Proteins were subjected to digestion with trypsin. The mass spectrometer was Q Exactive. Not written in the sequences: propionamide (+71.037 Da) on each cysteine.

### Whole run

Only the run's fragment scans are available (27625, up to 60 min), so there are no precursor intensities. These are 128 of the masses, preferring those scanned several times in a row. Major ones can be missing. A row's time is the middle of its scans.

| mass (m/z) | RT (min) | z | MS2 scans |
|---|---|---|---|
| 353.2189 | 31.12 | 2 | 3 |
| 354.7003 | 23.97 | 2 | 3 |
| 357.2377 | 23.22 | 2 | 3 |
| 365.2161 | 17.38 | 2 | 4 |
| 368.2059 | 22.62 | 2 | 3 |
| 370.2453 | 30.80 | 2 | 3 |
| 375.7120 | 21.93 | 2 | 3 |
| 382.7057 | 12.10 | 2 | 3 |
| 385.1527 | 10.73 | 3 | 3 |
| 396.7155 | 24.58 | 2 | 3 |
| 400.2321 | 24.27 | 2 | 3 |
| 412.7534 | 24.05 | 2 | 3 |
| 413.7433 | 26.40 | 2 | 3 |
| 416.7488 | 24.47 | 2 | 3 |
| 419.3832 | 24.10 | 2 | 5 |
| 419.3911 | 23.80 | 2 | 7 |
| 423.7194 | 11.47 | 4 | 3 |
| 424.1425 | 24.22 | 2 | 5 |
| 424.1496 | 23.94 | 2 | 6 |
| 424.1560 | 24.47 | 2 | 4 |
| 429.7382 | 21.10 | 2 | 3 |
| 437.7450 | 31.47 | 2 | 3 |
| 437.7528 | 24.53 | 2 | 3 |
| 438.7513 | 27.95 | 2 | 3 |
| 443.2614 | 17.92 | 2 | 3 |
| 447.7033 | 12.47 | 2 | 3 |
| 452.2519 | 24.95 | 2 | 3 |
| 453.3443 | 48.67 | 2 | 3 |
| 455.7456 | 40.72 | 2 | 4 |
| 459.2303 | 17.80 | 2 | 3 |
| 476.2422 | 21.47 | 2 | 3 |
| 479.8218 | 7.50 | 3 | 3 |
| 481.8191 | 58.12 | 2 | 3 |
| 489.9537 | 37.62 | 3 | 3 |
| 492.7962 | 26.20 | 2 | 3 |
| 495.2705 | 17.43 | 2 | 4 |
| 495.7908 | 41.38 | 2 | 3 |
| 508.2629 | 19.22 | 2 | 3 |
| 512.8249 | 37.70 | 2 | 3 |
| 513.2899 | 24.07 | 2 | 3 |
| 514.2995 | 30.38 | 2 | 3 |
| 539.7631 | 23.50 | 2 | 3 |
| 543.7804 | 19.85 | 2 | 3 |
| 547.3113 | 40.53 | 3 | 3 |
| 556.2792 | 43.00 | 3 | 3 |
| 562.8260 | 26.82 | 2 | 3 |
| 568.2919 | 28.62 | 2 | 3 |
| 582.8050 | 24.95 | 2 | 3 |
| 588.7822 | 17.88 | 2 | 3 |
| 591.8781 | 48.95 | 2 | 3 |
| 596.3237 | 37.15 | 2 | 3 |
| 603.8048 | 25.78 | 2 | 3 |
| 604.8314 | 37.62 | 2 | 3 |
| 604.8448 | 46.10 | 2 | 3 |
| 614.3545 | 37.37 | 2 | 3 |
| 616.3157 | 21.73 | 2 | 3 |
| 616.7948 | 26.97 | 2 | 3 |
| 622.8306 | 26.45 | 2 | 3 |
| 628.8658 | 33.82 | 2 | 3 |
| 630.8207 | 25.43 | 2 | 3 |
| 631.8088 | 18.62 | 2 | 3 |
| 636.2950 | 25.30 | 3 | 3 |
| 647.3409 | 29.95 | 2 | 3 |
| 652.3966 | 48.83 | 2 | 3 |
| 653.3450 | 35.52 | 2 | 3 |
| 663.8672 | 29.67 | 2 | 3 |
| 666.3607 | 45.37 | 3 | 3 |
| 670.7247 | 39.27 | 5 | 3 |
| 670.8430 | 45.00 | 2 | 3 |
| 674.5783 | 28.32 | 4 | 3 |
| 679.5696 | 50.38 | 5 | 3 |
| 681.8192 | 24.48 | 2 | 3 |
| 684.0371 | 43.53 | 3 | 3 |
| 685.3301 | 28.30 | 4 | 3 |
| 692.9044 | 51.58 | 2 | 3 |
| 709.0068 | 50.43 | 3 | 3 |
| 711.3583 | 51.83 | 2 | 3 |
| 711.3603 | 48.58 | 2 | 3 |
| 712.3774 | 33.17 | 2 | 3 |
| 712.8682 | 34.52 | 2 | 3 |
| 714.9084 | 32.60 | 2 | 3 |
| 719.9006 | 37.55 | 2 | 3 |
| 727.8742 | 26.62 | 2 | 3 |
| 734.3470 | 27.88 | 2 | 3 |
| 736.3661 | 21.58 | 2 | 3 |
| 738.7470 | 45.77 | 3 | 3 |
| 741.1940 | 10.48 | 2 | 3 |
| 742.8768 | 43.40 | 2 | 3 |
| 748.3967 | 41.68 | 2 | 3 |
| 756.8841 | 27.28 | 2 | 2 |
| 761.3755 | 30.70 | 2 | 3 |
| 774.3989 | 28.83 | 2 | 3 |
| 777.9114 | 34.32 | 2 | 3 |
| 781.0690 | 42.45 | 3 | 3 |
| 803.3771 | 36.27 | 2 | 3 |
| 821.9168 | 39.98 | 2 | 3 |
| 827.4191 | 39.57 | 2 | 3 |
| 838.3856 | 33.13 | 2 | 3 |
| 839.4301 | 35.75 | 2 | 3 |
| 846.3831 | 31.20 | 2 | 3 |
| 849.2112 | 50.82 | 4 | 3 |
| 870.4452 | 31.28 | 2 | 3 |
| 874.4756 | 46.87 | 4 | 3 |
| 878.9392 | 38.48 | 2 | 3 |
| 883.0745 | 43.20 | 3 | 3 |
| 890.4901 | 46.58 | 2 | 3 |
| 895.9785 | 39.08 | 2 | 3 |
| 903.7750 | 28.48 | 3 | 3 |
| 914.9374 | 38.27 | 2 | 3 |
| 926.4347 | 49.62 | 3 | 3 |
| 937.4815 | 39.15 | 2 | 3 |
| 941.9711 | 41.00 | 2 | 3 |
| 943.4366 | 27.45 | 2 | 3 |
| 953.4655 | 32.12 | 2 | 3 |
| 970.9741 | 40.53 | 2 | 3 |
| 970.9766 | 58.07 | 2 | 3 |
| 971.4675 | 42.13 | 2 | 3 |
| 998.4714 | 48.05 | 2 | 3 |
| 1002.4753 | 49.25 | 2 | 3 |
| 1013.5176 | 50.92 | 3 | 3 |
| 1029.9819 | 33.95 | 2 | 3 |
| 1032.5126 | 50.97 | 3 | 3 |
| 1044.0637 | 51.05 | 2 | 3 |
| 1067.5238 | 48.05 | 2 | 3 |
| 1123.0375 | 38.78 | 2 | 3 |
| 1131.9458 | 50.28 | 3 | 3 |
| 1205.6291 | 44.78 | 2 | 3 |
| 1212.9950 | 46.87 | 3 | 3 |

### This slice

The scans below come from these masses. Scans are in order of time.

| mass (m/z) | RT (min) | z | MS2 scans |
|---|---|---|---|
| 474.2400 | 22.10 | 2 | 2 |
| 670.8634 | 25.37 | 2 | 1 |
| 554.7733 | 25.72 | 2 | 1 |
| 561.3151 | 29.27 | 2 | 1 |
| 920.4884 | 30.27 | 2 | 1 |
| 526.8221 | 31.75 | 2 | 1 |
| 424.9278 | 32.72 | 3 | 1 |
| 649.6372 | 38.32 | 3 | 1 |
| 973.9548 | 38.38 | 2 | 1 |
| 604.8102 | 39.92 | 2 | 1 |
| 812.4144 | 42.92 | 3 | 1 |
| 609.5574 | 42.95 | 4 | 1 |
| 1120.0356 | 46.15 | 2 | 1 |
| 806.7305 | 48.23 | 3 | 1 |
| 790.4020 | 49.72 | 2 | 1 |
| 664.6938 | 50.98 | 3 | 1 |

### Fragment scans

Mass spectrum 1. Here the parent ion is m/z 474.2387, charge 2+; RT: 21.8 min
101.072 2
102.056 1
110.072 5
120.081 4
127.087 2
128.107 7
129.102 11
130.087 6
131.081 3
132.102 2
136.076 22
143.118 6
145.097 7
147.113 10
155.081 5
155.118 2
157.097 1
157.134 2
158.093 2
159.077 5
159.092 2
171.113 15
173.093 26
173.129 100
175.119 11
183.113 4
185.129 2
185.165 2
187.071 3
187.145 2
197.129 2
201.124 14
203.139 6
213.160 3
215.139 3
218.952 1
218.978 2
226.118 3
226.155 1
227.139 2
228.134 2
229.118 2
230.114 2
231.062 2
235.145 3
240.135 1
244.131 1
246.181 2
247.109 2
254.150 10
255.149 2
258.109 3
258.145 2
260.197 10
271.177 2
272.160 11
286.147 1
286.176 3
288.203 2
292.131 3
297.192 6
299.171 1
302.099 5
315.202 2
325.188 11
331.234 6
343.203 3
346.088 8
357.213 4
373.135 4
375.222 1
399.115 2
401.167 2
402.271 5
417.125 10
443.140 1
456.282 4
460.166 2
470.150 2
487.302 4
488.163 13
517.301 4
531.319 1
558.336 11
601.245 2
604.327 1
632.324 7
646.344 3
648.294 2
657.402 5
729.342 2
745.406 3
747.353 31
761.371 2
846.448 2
Peak identities: y(1) +K (147.113), y(2) +L (260.197), y(3) +A (331.234), y(4) +A (402.271), y(5) +D (517.301), y(6) +D (632.324), y(7) +D (747.353), b(2) +SL (201.124), y(1)-H2O (129.102), y(1)-NH3 (130.087), y(7)-H2O (729.342), b(2)-H2O (183.113), a(2) (173.129), DAA internal (258.109), DDA internal (302.099), DDD internal (346.088), DDAA internal (373.135), DDDA internal (417.125)
ID: SLDDDAALK
Probability correct: 0.99
Runners-up: none close
Probable co-eluting peptide: GAYVAVVNR/2 at m/z 474.77, with y(1) (175.119), b(3) (292.131), y(4) (487.302), y(5) (558.336), y(6) (657.402)

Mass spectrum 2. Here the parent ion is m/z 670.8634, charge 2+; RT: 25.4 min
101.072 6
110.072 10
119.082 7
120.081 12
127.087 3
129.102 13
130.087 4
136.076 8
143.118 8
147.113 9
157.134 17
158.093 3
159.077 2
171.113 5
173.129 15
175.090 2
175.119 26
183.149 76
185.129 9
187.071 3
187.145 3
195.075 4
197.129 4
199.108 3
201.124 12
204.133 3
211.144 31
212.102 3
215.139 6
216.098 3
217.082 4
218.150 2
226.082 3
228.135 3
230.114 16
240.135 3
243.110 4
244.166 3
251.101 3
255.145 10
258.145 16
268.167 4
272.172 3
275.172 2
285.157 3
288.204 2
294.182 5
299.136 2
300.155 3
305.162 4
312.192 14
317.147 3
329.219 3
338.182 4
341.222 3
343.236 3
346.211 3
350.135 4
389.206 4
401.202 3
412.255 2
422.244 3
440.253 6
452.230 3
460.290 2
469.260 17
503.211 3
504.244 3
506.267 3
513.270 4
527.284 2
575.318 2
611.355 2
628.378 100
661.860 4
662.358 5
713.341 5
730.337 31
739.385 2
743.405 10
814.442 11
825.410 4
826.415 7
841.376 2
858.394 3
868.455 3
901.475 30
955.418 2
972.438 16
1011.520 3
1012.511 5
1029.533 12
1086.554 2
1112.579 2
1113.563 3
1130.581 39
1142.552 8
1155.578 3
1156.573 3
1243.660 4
Peak identities: y(1) +R (175.119), y(2) +L (288.204), y(4) +AT (460.290), y(6) +PA (628.378), y(7) +D (743.405), y(8) +A (814.442), y(9) +S (901.475), y(10) +Q (1029.533), y(11) +T (1130.581), y(12) +I (1243.660), b(2) +PI (211.144), b(3) +T (312.192), b(4) +Q (440.253), b(5) +S (527.284), b(7) +AD (713.341), y(1)-NH3 (158.093), y(6)-NH3 (611.355), y(10)-H2O (1011.520), y(10)-NH3 (1012.511), y(10)-H2O 2+ (506.267), y(11)-H2O (1112.579), y(11)-NH3 (1113.563), b(3)-H2O (294.182), b(4)-H2O (422.244), a(2) (183.149), a(4) (412.255), parent-H2O 2+ (661.860), SA internal (159.077), AD internal (187.071), IT-CO internal (187.145), IT-H2O internal (197.129), TQ-H2O internal (212.102), IT internal (215.139), QS internal (216.098), TQ internal (230.114), PAA internal (240.135), TQS-H2O internal (299.136), TQS internal (317.147), imm Q (101.072), parent-H2O 2+ isotope (662.358)
ID: PITQSADPAATLR
Probability correct: 0.99
Runners-up: none close

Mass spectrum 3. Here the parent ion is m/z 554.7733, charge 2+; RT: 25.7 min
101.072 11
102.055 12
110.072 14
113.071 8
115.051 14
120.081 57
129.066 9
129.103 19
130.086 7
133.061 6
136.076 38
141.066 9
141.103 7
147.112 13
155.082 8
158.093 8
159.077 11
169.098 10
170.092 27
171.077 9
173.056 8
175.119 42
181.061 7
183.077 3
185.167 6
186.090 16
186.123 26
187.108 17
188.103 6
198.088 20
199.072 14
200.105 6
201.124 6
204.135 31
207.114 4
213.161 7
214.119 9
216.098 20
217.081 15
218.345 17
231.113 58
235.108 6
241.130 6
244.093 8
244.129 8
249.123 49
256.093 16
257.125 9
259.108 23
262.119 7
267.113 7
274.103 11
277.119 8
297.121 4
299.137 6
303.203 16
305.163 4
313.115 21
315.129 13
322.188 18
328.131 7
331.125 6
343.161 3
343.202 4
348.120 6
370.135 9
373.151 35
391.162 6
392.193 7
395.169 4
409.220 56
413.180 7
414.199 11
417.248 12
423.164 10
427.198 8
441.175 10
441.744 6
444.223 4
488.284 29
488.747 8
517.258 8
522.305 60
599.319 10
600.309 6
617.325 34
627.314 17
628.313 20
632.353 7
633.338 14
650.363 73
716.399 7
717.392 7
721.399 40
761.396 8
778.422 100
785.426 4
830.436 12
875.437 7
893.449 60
Peak identities: y(1) +R (175.119), y(2) +F (322.188), y(3) +S (409.220), y(4) +L (522.305), y(5) +Q (650.363), y(6) +A (721.399), y(7) +G (778.422), y(8) +D (893.449), b(2) +GG (115.051), b(3) +T (216.098), b(4) +D (331.125), y(1)-NH3 (158.093), y(2)-NH3 (305.163), y(3)-NH3 (392.193), y(5)-H2O (632.353), y(5)-NH3 (633.338), y(7)-NH3 (761.396), y(8)-H2O (875.437), y(9)-H2O 2+ (488.747), y(10)-H2O 2+ (517.258), b(3)-H2O (198.088), b(4)-H2O (313.115), b(5)-H2O (370.135), b(6)-H2O (441.175), a(3) (188.103), GA internal (129.066), GT-H2O internal (141.066), GT internal (159.077), DG internal (173.056), TD-H2O internal (199.072), AQ internal (200.105), LS internal (201.124), SF-CO internal (207.114), TD internal (217.081), SF internal (235.108), DGA internal (244.093), GTD-H2O internal (256.093), GAQ internal (257.125), GTD internal (274.103), imm Q (101.072), imm F (120.081)
ID: GGTDGAQLSFR
Probability correct: 0.99
Runners-up: none close

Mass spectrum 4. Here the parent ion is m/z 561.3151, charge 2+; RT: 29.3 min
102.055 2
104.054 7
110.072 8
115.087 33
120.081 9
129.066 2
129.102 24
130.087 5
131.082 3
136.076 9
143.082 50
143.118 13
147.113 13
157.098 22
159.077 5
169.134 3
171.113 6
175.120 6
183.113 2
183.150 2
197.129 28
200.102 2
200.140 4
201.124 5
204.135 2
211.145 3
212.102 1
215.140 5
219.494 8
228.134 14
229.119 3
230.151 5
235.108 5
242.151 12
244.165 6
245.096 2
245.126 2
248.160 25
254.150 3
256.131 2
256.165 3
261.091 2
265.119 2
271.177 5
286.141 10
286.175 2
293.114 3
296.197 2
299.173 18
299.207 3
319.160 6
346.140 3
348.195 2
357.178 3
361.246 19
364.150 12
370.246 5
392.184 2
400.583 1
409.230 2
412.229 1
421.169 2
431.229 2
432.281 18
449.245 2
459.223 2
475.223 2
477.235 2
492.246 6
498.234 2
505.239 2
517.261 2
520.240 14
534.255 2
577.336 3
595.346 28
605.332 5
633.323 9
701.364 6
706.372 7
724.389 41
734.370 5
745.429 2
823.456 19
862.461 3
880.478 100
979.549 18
Peak identities: y(1) +K (147.113), y(2) +T (248.160), y(3) +L (361.246), y(4) +A (432.281), y(5) +Y (595.346), y(6) +E (724.389), y(7) +V (823.456), y(7) 2+ (412.229), y(8) +G (880.478), y(9) +V (979.549), b(2) +AA (143.082), b(3) +V (242.151), b(4) +G (299.173), y(1)-H2O (129.102), y(1)-NH3 (130.087), y(2)-H2O (230.151), y(5)-H2O (577.336), y(6)-H2O (706.372), y(8)-H2O (862.461), a(2) (115.087), a(4) (271.177), AV-CO internal (143.118), VG internal (157.098), AV internal (171.113), LT-H2O internal (197.129), VE-CO internal (201.124), LT internal (215.140), AVG internal (228.134), VE internal (229.119), YA internal (235.108), VGV internal (256.165), EY-CO internal (265.119), GVE internal (286.141), ALT internal (286.175), EY internal (293.114), EYA-H2O internal (346.140), YAL internal (348.195), EYA internal (364.150), VEY internal (392.184), EYAL internal (477.235), imm E (102.055), imm Y (136.076)
ID: AAVGVEYALTK
Probability correct: 0.99
Runners-up: none close

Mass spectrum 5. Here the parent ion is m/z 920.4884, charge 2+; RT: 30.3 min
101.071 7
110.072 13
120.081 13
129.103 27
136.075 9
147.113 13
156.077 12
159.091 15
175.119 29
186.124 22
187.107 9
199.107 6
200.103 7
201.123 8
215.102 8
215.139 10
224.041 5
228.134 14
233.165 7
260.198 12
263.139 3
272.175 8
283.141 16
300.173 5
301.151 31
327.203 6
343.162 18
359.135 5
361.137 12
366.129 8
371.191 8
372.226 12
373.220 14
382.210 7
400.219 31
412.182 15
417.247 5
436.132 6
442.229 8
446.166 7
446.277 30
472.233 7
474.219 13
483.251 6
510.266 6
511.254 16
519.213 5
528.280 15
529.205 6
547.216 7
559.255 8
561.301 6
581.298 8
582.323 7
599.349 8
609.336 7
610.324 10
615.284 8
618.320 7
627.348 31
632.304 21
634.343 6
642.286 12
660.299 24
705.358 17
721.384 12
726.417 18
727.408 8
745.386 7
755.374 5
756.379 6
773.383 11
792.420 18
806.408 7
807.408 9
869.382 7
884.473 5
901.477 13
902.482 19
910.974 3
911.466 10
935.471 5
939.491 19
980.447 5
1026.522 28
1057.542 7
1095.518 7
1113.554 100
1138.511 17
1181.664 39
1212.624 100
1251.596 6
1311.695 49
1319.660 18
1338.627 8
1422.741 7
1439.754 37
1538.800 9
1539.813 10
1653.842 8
Peak identities: y(1) +R (175.119), y(7) (721.384), y(8) +A (792.420), y(9) +F (939.491), y(10) +S (1026.522), y(11) +S (1113.554), y(12) +V (1212.624), y(13) +V (1311.695), y(14) +Q (1439.754), y(16) +DV (1653.842), b(2) +GK (186.124), b(3) +D (301.151), b(4) +V (400.219), b(5) +Q (528.280), b(6) +V (627.348), b(7) +V (726.417), b(3)-H2O (283.141), b(4)-H2O (382.210), b(5)-H2O (510.266), b(5)-NH3 (511.254), b(6)-H2O (609.336), b(6)-NH3 (610.324), b(9)-NH3 2+ (442.229), a(4) (372.226), a(6) (599.349), parent-H2O 2+ (910.974), parent-NH3 2+ (911.466), VS internal (187.107), DV internal (215.102), TL internal (215.139), VQ internal (228.134), VQV internal (327.203), DVQ internal (343.162), imm Q (101.071), imm F (120.081)
ID: GKDVQVVSSFASSSTLAR with an M+1 precursor
Probability correct: 0.99
Runners-up: none close

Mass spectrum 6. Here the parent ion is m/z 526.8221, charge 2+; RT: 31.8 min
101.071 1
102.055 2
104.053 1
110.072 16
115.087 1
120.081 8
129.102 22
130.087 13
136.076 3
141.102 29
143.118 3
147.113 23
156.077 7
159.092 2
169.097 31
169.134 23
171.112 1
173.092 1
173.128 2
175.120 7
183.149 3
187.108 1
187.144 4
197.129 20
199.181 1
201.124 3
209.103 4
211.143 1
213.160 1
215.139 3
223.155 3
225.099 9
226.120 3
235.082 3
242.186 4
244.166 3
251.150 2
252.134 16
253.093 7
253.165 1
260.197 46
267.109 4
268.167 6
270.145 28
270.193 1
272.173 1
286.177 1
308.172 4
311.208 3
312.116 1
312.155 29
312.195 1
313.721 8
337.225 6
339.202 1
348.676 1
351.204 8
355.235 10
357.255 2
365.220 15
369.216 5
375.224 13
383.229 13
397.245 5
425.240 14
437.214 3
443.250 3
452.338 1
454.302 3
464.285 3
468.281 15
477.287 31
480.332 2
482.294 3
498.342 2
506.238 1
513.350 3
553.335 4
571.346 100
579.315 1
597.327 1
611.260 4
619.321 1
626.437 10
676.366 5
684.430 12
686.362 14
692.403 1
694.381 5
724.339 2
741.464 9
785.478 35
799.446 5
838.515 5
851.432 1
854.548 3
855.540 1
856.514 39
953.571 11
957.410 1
Peak identities: y(1) +K (147.113), y(2) +L (260.197), y(3) +D (375.224), y(5) +PV (571.346), y(5) 2+ (286.177), y(6) +I (684.430), y(7) +T (785.478), y(8) +A (856.514), y(9) +P (953.571), y(9) 2+ (477.287), b(2) +VP (197.129), b(3) +A (268.167), b(4) +T (369.216), b(5) +I (482.294), y(1)-H2O (129.102), y(1)-NH3 (130.087), y(2)-H2O (242.186), y(5)-H2O (553.335), y(9)-H2O 2+ (468.281), b(4)-H2O (351.204), b(5)-H2O (464.285), a(2) (169.134), a(5) (454.302), PA-CO internal (141.102), PA internal (169.097), AT internal (173.092), IP-CO internal (183.149), TI-CO internal (187.144), IP internal (211.143), TI internal (215.139), PAT-H2O internal (252.134), PAT internal (270.145), PVD internal (312.155), PATI internal (383.229), IPVD internal (425.240)
ID: VPATIPVDLK
Probability correct: 0.99
Runners-up: none close

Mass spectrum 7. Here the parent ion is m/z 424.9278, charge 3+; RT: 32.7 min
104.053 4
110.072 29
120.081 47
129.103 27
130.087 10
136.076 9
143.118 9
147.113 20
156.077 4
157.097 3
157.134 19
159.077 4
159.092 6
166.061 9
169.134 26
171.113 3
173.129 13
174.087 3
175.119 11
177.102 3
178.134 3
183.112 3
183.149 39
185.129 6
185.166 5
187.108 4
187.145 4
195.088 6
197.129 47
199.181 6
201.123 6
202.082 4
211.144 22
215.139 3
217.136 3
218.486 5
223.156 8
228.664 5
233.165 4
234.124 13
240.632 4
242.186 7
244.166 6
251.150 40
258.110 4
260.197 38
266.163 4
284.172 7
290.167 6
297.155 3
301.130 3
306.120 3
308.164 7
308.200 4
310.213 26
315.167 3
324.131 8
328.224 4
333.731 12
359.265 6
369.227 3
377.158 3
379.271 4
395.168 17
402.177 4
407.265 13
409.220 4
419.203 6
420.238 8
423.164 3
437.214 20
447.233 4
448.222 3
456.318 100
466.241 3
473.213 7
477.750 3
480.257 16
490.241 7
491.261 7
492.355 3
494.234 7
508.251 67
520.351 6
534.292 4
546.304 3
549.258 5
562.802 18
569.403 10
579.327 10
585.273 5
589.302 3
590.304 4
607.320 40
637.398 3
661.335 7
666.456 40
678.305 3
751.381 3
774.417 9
Peak identities: y(1) +K (147.113), y(2) +L (260.197), y(3) +V (359.265), y(4) +P (456.318), y(4) 2+ (228.664), y(5) +L (569.403), y(6) +P (666.456), y(6) 2+ (333.731), b(2) +LH (251.150), b(4) +GE (437.214), b(5) +A (508.251), b(6) +V (607.320), y(1)-H2O (129.103), y(1)-NH3 (130.087), y(2)-H2O (242.186), b(4)-H2O (419.203), b(5)-H2O (490.241), a(2) (223.156), a(4) (409.220), a(5) (480.257), a(6) (579.327), AV-CO internal (143.118), VP-CO internal (169.134), AV internal (171.113), PL-CO internal (183.149), HG internal (195.088), VP internal (197.129), PL internal (211.144), GEA internal (258.110), HGE-H2O internal (306.120), VPL internal (310.213), HGE internal (324.131), HGEA internal (395.168), VPLP internal (407.265), PLPVL internal (520.351), imm H (110.072)
ID: LHGEAVPLPVLK
Probability correct: 0.99
Runners-up: none close

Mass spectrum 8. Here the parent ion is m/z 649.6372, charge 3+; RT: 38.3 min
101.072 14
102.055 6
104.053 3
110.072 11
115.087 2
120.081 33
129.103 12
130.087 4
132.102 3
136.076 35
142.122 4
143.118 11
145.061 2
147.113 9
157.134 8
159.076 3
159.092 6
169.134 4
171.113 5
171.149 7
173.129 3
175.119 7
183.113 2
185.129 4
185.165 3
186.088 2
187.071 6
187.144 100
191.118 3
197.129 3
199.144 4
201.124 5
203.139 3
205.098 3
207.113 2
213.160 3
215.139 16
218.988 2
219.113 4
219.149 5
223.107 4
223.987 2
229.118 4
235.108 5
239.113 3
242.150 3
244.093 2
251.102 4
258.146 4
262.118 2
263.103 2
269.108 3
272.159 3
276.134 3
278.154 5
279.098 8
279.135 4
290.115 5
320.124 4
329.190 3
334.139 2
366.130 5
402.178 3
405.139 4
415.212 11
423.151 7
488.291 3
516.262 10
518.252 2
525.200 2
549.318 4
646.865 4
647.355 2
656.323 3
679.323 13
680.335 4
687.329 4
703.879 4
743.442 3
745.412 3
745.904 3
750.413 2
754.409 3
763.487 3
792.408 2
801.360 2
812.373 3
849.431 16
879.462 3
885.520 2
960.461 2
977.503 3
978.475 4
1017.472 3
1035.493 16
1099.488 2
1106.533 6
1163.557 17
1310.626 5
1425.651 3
Peak identities: y(1) +K (147.113), y(2) +M (278.154), y(3) +H (415.212), y(4) +T (516.262), y(5) +Y (679.323), y(6) +L (792.408), y(7) +G (849.431), y(8) +E (978.475), y(9) +G (1035.493), y(9) 2+ (518.252), y(10) +A (1106.533), y(11) +G (1163.557), y(12) +F (1310.626), y(13) +D (1425.651), b(2) +TL (215.139), b(3) +G (272.159), y(1)-H2O (129.103), y(1)-NH3 (130.087), y(8)-H2O (960.461), b(2)-H2O (197.129), a(2) (187.144), LG-CO internal (143.118), GS internal (145.061), GE-CO internal (159.076), LG internal (171.113), GAG internal (186.088), GE internal (187.071), FG internal (205.098), SY-CO internal (223.107), DF-CO internal (235.108), TH internal (239.113), GEG internal (244.093), SY internal (251.102), LGS internal (258.146), DF internal (263.103), HM internal (269.108), FGA internal (276.134), YD internal (279.098), DFG internal (320.124), SYD internal (366.130), YTH internal (402.178), GSYD internal (423.151), imm E (102.055), imm M (104.053), imm H (110.072), imm F (120.081), imm Y (136.076)
ID: TLGSYDFGAGEGLYTHMK
Probability correct: 0.99
Runners-up: none close

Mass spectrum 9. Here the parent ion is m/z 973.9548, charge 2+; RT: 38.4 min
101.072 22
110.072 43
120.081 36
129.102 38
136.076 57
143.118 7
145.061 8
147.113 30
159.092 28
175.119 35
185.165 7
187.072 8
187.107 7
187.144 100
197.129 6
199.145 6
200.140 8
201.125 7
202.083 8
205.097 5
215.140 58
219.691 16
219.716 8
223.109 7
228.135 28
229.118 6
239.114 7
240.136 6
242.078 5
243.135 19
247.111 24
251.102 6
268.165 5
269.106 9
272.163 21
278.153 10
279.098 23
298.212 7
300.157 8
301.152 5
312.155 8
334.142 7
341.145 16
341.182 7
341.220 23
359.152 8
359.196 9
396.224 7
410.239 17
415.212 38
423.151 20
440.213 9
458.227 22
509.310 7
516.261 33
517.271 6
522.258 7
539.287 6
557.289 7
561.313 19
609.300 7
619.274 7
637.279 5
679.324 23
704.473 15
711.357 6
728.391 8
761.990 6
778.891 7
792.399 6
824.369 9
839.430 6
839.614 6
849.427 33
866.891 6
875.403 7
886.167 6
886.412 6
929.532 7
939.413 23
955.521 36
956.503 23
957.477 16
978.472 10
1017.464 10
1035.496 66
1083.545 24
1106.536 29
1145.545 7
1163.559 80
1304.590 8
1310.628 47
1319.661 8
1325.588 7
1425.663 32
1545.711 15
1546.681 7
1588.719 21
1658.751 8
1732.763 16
Same neutral mass as scan 8, in a different charge state and at about the same time. The peaks in common include scan 8's y(6), y(7), y(8), y(9), y(10), y(11), y(12) and y(13).
Peak identities: y(1) +K (147.113), y(2) +M (278.153), y(3) +H (415.212), y(4) +T (516.261), y(5) +Y (679.324), y(6) +L (792.399), y(7) +G (849.427), y(8) +E (978.472), y(9) +G (1035.496), y(10) +A (1106.536), y(11) +G (1163.559), y(12) +F (1310.628), y(13) +D (1425.663), y(14) +Y (1588.719), y(16) +GS (1732.763), y(16) 2+ (866.891), b(2) +TL (215.140), b(3) +G (272.163), b(4) +S (359.196), b(5) +Y (522.258), b(6) +D (637.279), y(1)-H2O (129.102), y(11)-H2O (1145.545), b(2)-H2O (197.129), b(4)-H2O (341.182), b(6)-H2O (619.274), a(2) (187.144), GS internal (145.061), GE internal (187.072), FG internal (205.097), SY-CO internal (223.109), TH internal (239.114), SY internal (251.102), HM internal (269.106), YD internal (279.098), EGL internal (300.157), GSYD internal (423.151), imm H (110.072), imm F (120.081), imm Y (136.076)
ID: TLGSYDFGAGEGLYTHMK
Probability correct: 0.99
Runners-up: none close

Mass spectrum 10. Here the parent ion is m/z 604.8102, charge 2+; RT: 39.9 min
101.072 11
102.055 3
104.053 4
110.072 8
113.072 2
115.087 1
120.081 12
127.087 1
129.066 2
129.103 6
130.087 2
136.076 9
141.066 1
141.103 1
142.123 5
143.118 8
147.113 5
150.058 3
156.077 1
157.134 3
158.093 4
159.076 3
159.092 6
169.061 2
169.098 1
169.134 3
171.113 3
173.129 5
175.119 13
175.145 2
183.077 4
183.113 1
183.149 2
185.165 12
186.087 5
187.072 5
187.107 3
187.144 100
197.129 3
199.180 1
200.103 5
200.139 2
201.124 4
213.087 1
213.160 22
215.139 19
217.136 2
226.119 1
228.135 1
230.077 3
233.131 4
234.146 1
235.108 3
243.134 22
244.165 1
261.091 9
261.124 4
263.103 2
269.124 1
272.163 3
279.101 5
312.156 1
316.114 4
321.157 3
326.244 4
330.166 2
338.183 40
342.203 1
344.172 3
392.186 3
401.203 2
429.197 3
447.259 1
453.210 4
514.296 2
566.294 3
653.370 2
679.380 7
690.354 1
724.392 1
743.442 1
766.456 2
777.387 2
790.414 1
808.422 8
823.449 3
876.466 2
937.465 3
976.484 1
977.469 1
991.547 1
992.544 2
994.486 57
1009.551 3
Peak identities: y(1) +R (175.119), y(2) +Y (338.183), y(3) +D (453.210), y(4) +L (566.294), y(5) +L (679.380), y(6) +E (808.422), y(7) +E (937.465), y(8) +G (994.486), b(2) +TI (215.139), b(3) +G (272.163), b(4) +E (401.203), y(1)-NH3 (158.093), y(2)-NH3 (321.157), y(6)-H2O (790.414), y(8)-H2O (976.484), b(2)-H2O (197.129), a(2) (187.144), a(3) (244.165), IG-CO internal (143.118), GE-CO internal (159.076), GE-H2O internal (169.061), IG internal (171.113), GE internal (187.072), EL internal (243.134), GEE internal (316.114), LLD internal (342.203), IGEE internal (429.197), imm E (102.055), imm Y (136.076)
ID: TIGEELLDYR
Probability correct: 0.99
Runners-up: none close

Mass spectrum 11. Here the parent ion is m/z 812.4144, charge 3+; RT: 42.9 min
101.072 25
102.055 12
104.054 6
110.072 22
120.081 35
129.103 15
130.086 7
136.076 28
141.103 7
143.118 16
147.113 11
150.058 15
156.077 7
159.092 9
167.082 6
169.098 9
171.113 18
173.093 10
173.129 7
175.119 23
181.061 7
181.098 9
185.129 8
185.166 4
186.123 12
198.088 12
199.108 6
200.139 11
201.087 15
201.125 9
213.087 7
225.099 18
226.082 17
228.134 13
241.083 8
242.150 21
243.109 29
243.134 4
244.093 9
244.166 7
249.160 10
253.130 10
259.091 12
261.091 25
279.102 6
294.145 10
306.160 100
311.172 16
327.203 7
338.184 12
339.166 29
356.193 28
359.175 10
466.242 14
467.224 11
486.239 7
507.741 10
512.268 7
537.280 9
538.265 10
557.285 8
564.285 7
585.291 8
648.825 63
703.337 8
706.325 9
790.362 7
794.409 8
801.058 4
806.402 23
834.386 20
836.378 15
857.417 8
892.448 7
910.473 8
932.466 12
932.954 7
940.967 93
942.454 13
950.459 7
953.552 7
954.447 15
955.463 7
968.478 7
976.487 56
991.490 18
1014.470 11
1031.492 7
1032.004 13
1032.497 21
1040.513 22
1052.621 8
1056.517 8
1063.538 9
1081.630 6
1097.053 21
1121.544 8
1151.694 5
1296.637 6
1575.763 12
Peak identities: y(1) +R (175.119), y(2) +M (306.160), y(6) (857.417), y(9) +WRP (1296.637), y(9) 2+ (648.825), y(12) 2+ +VTD (806.402), y(14) 2+ +AT (892.448), y(15) 2+ +P (940.967), y(16) 2+ +A (976.487), y(17) 2+ +Q (1040.513), y(18) 2+ +L (1097.053), b(2) +QN (243.109), b(3) +L (356.193), y(17)-NH3 2+ (1032.004), b(2)-H2O (225.099), b(2)-NH3 (226.082), b(3)-H2O (338.184), b(3)-NH3 (339.166), b(4)-H2O (466.242), b(4)-NH3 (467.224), b(5)-H2O (537.280), b(5)-NH3 (538.265), b(11)-H2O (1121.544), b(18)-H2O 2+ (1056.517), a(1) (101.072), AP-CO internal (141.103), AP internal (169.098), AT internal (173.093), TV-CO internal (173.129), NL-CO internal (200.139), TV internal (201.125), NL internal (228.134), LQ internal (242.150), PATVTD internal (585.291), imm M (104.054), imm H (110.072), imm W (159.092), y(17)-NH3 2+ isotope (1032.497)
ID: QNLQAPATVTDWRPWLHDMR
Probability correct: 0.90
Runners-up: none close

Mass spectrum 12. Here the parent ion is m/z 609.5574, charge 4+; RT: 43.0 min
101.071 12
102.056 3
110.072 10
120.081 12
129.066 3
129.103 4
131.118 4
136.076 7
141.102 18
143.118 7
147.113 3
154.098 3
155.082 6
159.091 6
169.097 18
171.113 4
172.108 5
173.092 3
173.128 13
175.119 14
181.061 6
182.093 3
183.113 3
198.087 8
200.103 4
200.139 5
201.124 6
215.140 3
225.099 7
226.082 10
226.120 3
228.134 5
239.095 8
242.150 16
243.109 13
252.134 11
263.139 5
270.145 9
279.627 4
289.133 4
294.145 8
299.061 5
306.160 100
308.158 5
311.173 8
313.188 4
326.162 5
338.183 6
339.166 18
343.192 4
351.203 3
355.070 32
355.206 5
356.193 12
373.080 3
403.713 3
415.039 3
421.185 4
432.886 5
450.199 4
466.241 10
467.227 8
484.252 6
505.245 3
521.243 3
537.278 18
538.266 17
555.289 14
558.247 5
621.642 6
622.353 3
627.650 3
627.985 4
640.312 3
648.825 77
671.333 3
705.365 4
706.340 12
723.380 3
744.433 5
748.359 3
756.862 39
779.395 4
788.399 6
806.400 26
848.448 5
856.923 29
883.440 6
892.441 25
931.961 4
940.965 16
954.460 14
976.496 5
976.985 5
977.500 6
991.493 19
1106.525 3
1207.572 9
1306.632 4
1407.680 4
Same neutral mass as scan 11, in a different charge state and at about the same time. The peaks in common include that scan's b(2), b(3), y(1), y(2), y(9) 2+, y(12) 2+, y(14) 2+ and y(15) 2+.
Peak identities: y(1) +R (175.119), y(2) +M (306.160), y(3) +D (421.185), y(4) +H (558.247), y(4) 2+ (279.627), y(5) +L (671.333), y(7) +PW (954.460), y(9) 2+ +WR (648.825), y(9) 3+ (432.886), y(10) 2+ +D (706.340), y(11) 2+ +T (756.862), y(12) 2+ +V (806.400), y(13) 2+ +T (856.923), y(14) 2+ +A (892.441), y(15) 2+ +P (940.965), y(15) 3+ (627.650), b(2) +QN (243.109), b(3) +L (356.193), b(4) +Q (484.252), b(5) +A (555.289), b(7) +PA (723.380), y(2)-NH3 (289.133), y(9)-NH3 2+ (640.312), y(14)-H2O 2+ (883.440), y(15)-H2O 2+ (931.961), b(2)-H2O (225.099), b(2)-NH3 (226.082), b(3)-H2O (338.183), b(3)-NH3 (339.166), b(4)-H2O (466.241), b(4)-NH3 (467.227), b(5)-H2O (537.278), b(5)-NH3 (538.266), b(7)-H2O (705.365), a(1) (101.071), AP-CO internal (141.102), AT-H2O internal (155.082), AP internal (169.097), QA-CO internal (172.108), AT internal (173.092), TV-CO internal (173.128), TV-H2O internal (183.113), QA internal (200.103), NL-CO internal (200.139), TV internal (201.124), NL internal (228.134), LQ internal (242.150), PAT-H2O internal (252.134), PAT internal (270.145), LQA internal (313.188), imm H (110.072), imm W (159.091), y(15) 3+ isotope (627.985)
ID: QNLQAPATVTDWRPWLHDMR
Probability correct: 0.99
Runners-up: none close

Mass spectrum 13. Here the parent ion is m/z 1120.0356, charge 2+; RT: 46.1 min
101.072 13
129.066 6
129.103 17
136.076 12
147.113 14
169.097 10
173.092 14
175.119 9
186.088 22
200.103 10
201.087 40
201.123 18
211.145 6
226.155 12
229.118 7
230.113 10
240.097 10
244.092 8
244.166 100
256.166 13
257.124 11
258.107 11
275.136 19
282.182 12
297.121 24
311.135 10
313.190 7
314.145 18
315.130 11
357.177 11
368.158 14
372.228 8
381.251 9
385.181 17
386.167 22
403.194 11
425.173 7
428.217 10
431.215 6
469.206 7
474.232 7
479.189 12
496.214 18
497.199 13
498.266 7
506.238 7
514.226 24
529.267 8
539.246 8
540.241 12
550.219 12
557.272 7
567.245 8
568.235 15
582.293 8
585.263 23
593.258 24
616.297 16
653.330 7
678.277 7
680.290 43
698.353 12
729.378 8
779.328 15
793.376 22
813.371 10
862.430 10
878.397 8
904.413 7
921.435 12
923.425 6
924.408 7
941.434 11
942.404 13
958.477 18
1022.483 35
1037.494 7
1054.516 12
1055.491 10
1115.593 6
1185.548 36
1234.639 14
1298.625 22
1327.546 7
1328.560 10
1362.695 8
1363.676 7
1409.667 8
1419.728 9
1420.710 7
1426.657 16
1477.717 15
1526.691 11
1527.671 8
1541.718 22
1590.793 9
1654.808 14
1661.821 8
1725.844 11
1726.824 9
Peak identities: y(1) +K (147.113), y(2) +P (244.166), y(5) +SM[Oxidation]D (593.258), y(6) +S (680.290), y(7) +L (793.376), y(8) +Q (921.435), y(9) +T (1022.483), y(10) +Y (1185.548), y(11) +L (1298.625), y(13) +DQ (1541.718), y(14) +L (1654.808), y(15) +A (1725.844), b(2) +AE (201.087), b(3) +G (258.107), b(4) +Q (386.167), b(5) +Q (514.226), b(6) +A (585.263), b(7) +L (698.353), b(8) +D (813.371), b(9) +Q (941.434), b(10) +L (1054.516), y(1)-H2O (129.103), y(2)-H2O (226.155), y(6)-CH4SO (616.297), y(7)-CH4SO (729.378), y(8)-NH3 (904.413), y(11)-CH4SO (1234.639), y(12)-CH4SO (1362.695), y(12)-NH3 (1409.667), y(13)-CH4SO (1477.717), y(14)-CH4SO (1590.793), b(3)-H2O (240.097), b(4)-H2O (368.158), b(5)-H2O (496.214), b(5)-NH3 (497.199), b(6)-NH3 (568.235), b(9)-H2O (923.425), b(9)-NH3 (924.408), b(10)-NH3 (1037.494), a(2) (173.092), a(3) (230.113), a(6) (557.272), GQ internal (186.088), QA internal (200.103), LS internal (201.123), LD internal (229.118), DQ internal (244.092), QQ internal (257.124), EGQ-H2O internal (297.121), QAL internal (313.190), GQQ internal (314.145), EGQ internal (315.130), LDQ internal (357.177), GQQA internal (385.181), QALD internal (428.217), imm Q (101.072), imm Y (136.076)
ID: AEGQQALDQLYTQLSSM[Oxidation]DPK
Probability correct: 0.99
Runners-up: none close

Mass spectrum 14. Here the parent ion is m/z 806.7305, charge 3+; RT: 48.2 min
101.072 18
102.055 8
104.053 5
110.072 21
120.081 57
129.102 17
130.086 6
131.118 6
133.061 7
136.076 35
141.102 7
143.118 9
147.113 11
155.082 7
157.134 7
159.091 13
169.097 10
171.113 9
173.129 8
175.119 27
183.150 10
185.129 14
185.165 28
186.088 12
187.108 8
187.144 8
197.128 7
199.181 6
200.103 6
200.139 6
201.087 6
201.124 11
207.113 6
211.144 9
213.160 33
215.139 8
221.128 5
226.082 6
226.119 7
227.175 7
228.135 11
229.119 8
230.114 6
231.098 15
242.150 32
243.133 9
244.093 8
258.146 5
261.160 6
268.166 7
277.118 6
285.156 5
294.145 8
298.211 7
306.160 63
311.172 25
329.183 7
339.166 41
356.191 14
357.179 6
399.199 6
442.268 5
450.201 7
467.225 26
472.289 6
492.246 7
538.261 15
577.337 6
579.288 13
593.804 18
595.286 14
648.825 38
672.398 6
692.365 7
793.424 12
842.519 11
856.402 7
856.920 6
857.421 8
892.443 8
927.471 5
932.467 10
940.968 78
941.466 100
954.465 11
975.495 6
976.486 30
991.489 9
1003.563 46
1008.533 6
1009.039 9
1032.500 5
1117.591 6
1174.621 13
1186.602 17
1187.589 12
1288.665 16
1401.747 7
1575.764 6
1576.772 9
Against scan 12, the neutral mass is about 17.03 Da lighter. Recurring here: that scan's y(1), y(2), y(7), y(9) 2+, y(13) 2+, y(14) 2+ and y(15) 2+. Shifted by that mass: that scan's b(2) to 226.082, b(3) to 339.166, b(4) to 467.225, b(5) to 538.261.
Peak identities: y(1) +R (175.119), y(2) +M (306.160), y(7) (954.465), y(9) 2+ +WR (648.825), y(13) 2+ (856.920), y(14) 2+ +A (892.443), y(15) 2+ +P (940.968), y(16) 2+ +A (976.486), b(2) +[Gln->pyro-Glu]-QN (226.082), b(3) +L (339.166), b(4) +Q (467.225), b(5) +A (538.261), b(4)-NH3 (450.201), a(3) (311.172), NLQ internal (356.191), imm Q (101.072), imm M (104.053), imm H (110.072), imm W (159.091), y(13) 2+ isotope (857.421), y(15) 2+ isotope (941.466)
ID: [Gln->pyro-Glu]-QNLQAPATVTDWRPWLHDMR
Probability correct: 0.99
Runners-up: none close

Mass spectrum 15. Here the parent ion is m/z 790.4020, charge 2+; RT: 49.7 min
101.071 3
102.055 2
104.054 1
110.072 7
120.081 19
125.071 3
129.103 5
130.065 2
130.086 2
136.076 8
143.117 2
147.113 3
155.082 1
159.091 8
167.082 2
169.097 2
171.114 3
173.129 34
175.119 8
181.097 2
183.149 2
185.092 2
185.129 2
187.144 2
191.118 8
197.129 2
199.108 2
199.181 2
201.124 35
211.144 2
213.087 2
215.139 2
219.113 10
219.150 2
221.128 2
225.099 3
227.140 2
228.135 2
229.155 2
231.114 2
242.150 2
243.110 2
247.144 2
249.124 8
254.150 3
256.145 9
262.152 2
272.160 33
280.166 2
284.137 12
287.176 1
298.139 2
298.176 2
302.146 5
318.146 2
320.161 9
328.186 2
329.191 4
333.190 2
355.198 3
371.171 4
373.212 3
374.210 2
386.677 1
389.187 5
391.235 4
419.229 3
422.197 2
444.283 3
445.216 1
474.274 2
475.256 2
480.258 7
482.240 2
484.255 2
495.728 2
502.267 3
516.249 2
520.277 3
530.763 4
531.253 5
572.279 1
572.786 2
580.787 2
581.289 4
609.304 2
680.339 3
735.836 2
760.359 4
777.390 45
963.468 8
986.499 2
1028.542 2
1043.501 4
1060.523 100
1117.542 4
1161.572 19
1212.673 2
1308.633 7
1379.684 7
Peak identities: y(1) +R (175.119), y(2) +S (262.152), y(3) +A (333.190), y(4) +F (480.258), y(5) +E (609.304), y(6) +A (680.339), y(7) +P (777.390), y(8) +W (963.468), y(8) 2+ (482.240), y(9) +P (1060.523), y(9) 2+ (530.763), y(10) +T (1161.572), y(10) 2+ (581.289), y(11) +F (1308.633), y(12) +A (1379.684), b(2) +SI (201.124), b(3) +A (272.160), b(4) +F (419.229), b(5) +T (520.277), y(7)-NH3 (760.359), y(9)-NH3 (1043.501), y(10)-H2O 2+ (572.279), b(3)-H2O (254.150), b(5)-H2O (502.267), a(2) (173.129), a(4) (391.235), PA internal (169.097), TP-CO internal (171.114), TP-H2O internal (181.097), IA internal (185.129), AF-CO internal (191.118), TP internal (199.108), AF internal (219.113), FT-CO internal (221.128), FT-H2O internal (231.114), FT internal (249.124), PAE internal (298.139), AFT internal (320.161), PAEFA internal (516.249), imm E (102.055), imm F (120.081), imm W (159.091)
ID: SIAFTPWPAEFASR
Probability correct: 0.99
Runners-up: none close

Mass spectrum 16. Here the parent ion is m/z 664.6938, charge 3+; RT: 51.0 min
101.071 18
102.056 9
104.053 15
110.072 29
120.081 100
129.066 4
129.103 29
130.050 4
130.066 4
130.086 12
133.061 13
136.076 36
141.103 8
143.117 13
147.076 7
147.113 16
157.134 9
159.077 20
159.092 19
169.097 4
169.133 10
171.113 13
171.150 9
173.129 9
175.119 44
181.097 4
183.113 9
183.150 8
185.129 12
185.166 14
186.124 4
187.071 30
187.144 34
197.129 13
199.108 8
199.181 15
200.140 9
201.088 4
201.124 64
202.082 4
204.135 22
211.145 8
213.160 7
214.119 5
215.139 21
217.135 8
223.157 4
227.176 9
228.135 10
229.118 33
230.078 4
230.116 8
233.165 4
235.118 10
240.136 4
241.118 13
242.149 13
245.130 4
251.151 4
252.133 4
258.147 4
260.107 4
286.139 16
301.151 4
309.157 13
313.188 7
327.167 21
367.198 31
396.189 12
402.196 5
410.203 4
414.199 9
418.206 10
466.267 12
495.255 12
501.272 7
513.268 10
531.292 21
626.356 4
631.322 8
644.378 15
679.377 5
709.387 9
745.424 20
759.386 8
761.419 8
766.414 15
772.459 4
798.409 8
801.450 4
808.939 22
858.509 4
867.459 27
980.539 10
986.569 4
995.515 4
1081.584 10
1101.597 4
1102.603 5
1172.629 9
Peak identities: y(1) +R (175.119), y(3) +QD (418.206), y(4) +L (531.292), y(5) +L (644.378), y(6) +T (745.424), y(7) +L (858.509), y(8) +Q (986.569), y(9) +D (1101.597), y(10) +A (1172.629), y(14) 2+ (808.939), b(2) +DL (229.118), y(5)-H2O (626.356), a(2) (201.124), PPHIAD internal (631.322), imm Q (101.071), imm H (110.072), imm F (120.081), y(9) isotope (1102.603)
ID: DLFPPHIADQLTLLQDR
Probability correct: 0.99
Runners-up: none close

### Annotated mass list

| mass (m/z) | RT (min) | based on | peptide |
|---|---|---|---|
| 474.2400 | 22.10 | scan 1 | SLDDDAALK |
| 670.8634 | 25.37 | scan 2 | PITQSADPAATLR |
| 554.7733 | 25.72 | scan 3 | GGTDGAQLSFR |
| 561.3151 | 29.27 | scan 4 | AAVGVEYALTK |
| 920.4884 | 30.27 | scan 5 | GKDVQVVSSFASSSTLAR with an M+1 precursor |
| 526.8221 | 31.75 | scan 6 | VPATIPVDLK |
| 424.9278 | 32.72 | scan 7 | LHGEAVPLPVLK |
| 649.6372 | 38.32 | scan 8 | TLGSYDFGAGEGLYTHMK |
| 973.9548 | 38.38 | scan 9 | TLGSYDFGAGEGLYTHMK |
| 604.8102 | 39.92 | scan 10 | TIGEELLDYR |
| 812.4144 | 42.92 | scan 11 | QNLQAPATVTDWRPWLHDMR |
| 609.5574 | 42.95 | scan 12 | QNLQAPATVTDWRPWLHDMR |
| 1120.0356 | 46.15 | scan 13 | AEGQQALDQLYTQLSSM[Oxidation]DPK |
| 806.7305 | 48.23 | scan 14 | [Gln->pyro-Glu]-QNLQAPATVTDWRPWLHDMR |
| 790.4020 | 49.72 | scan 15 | SIAFTPWPAEFASR |
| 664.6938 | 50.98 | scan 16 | DLFPPHIADQLTLLQDR |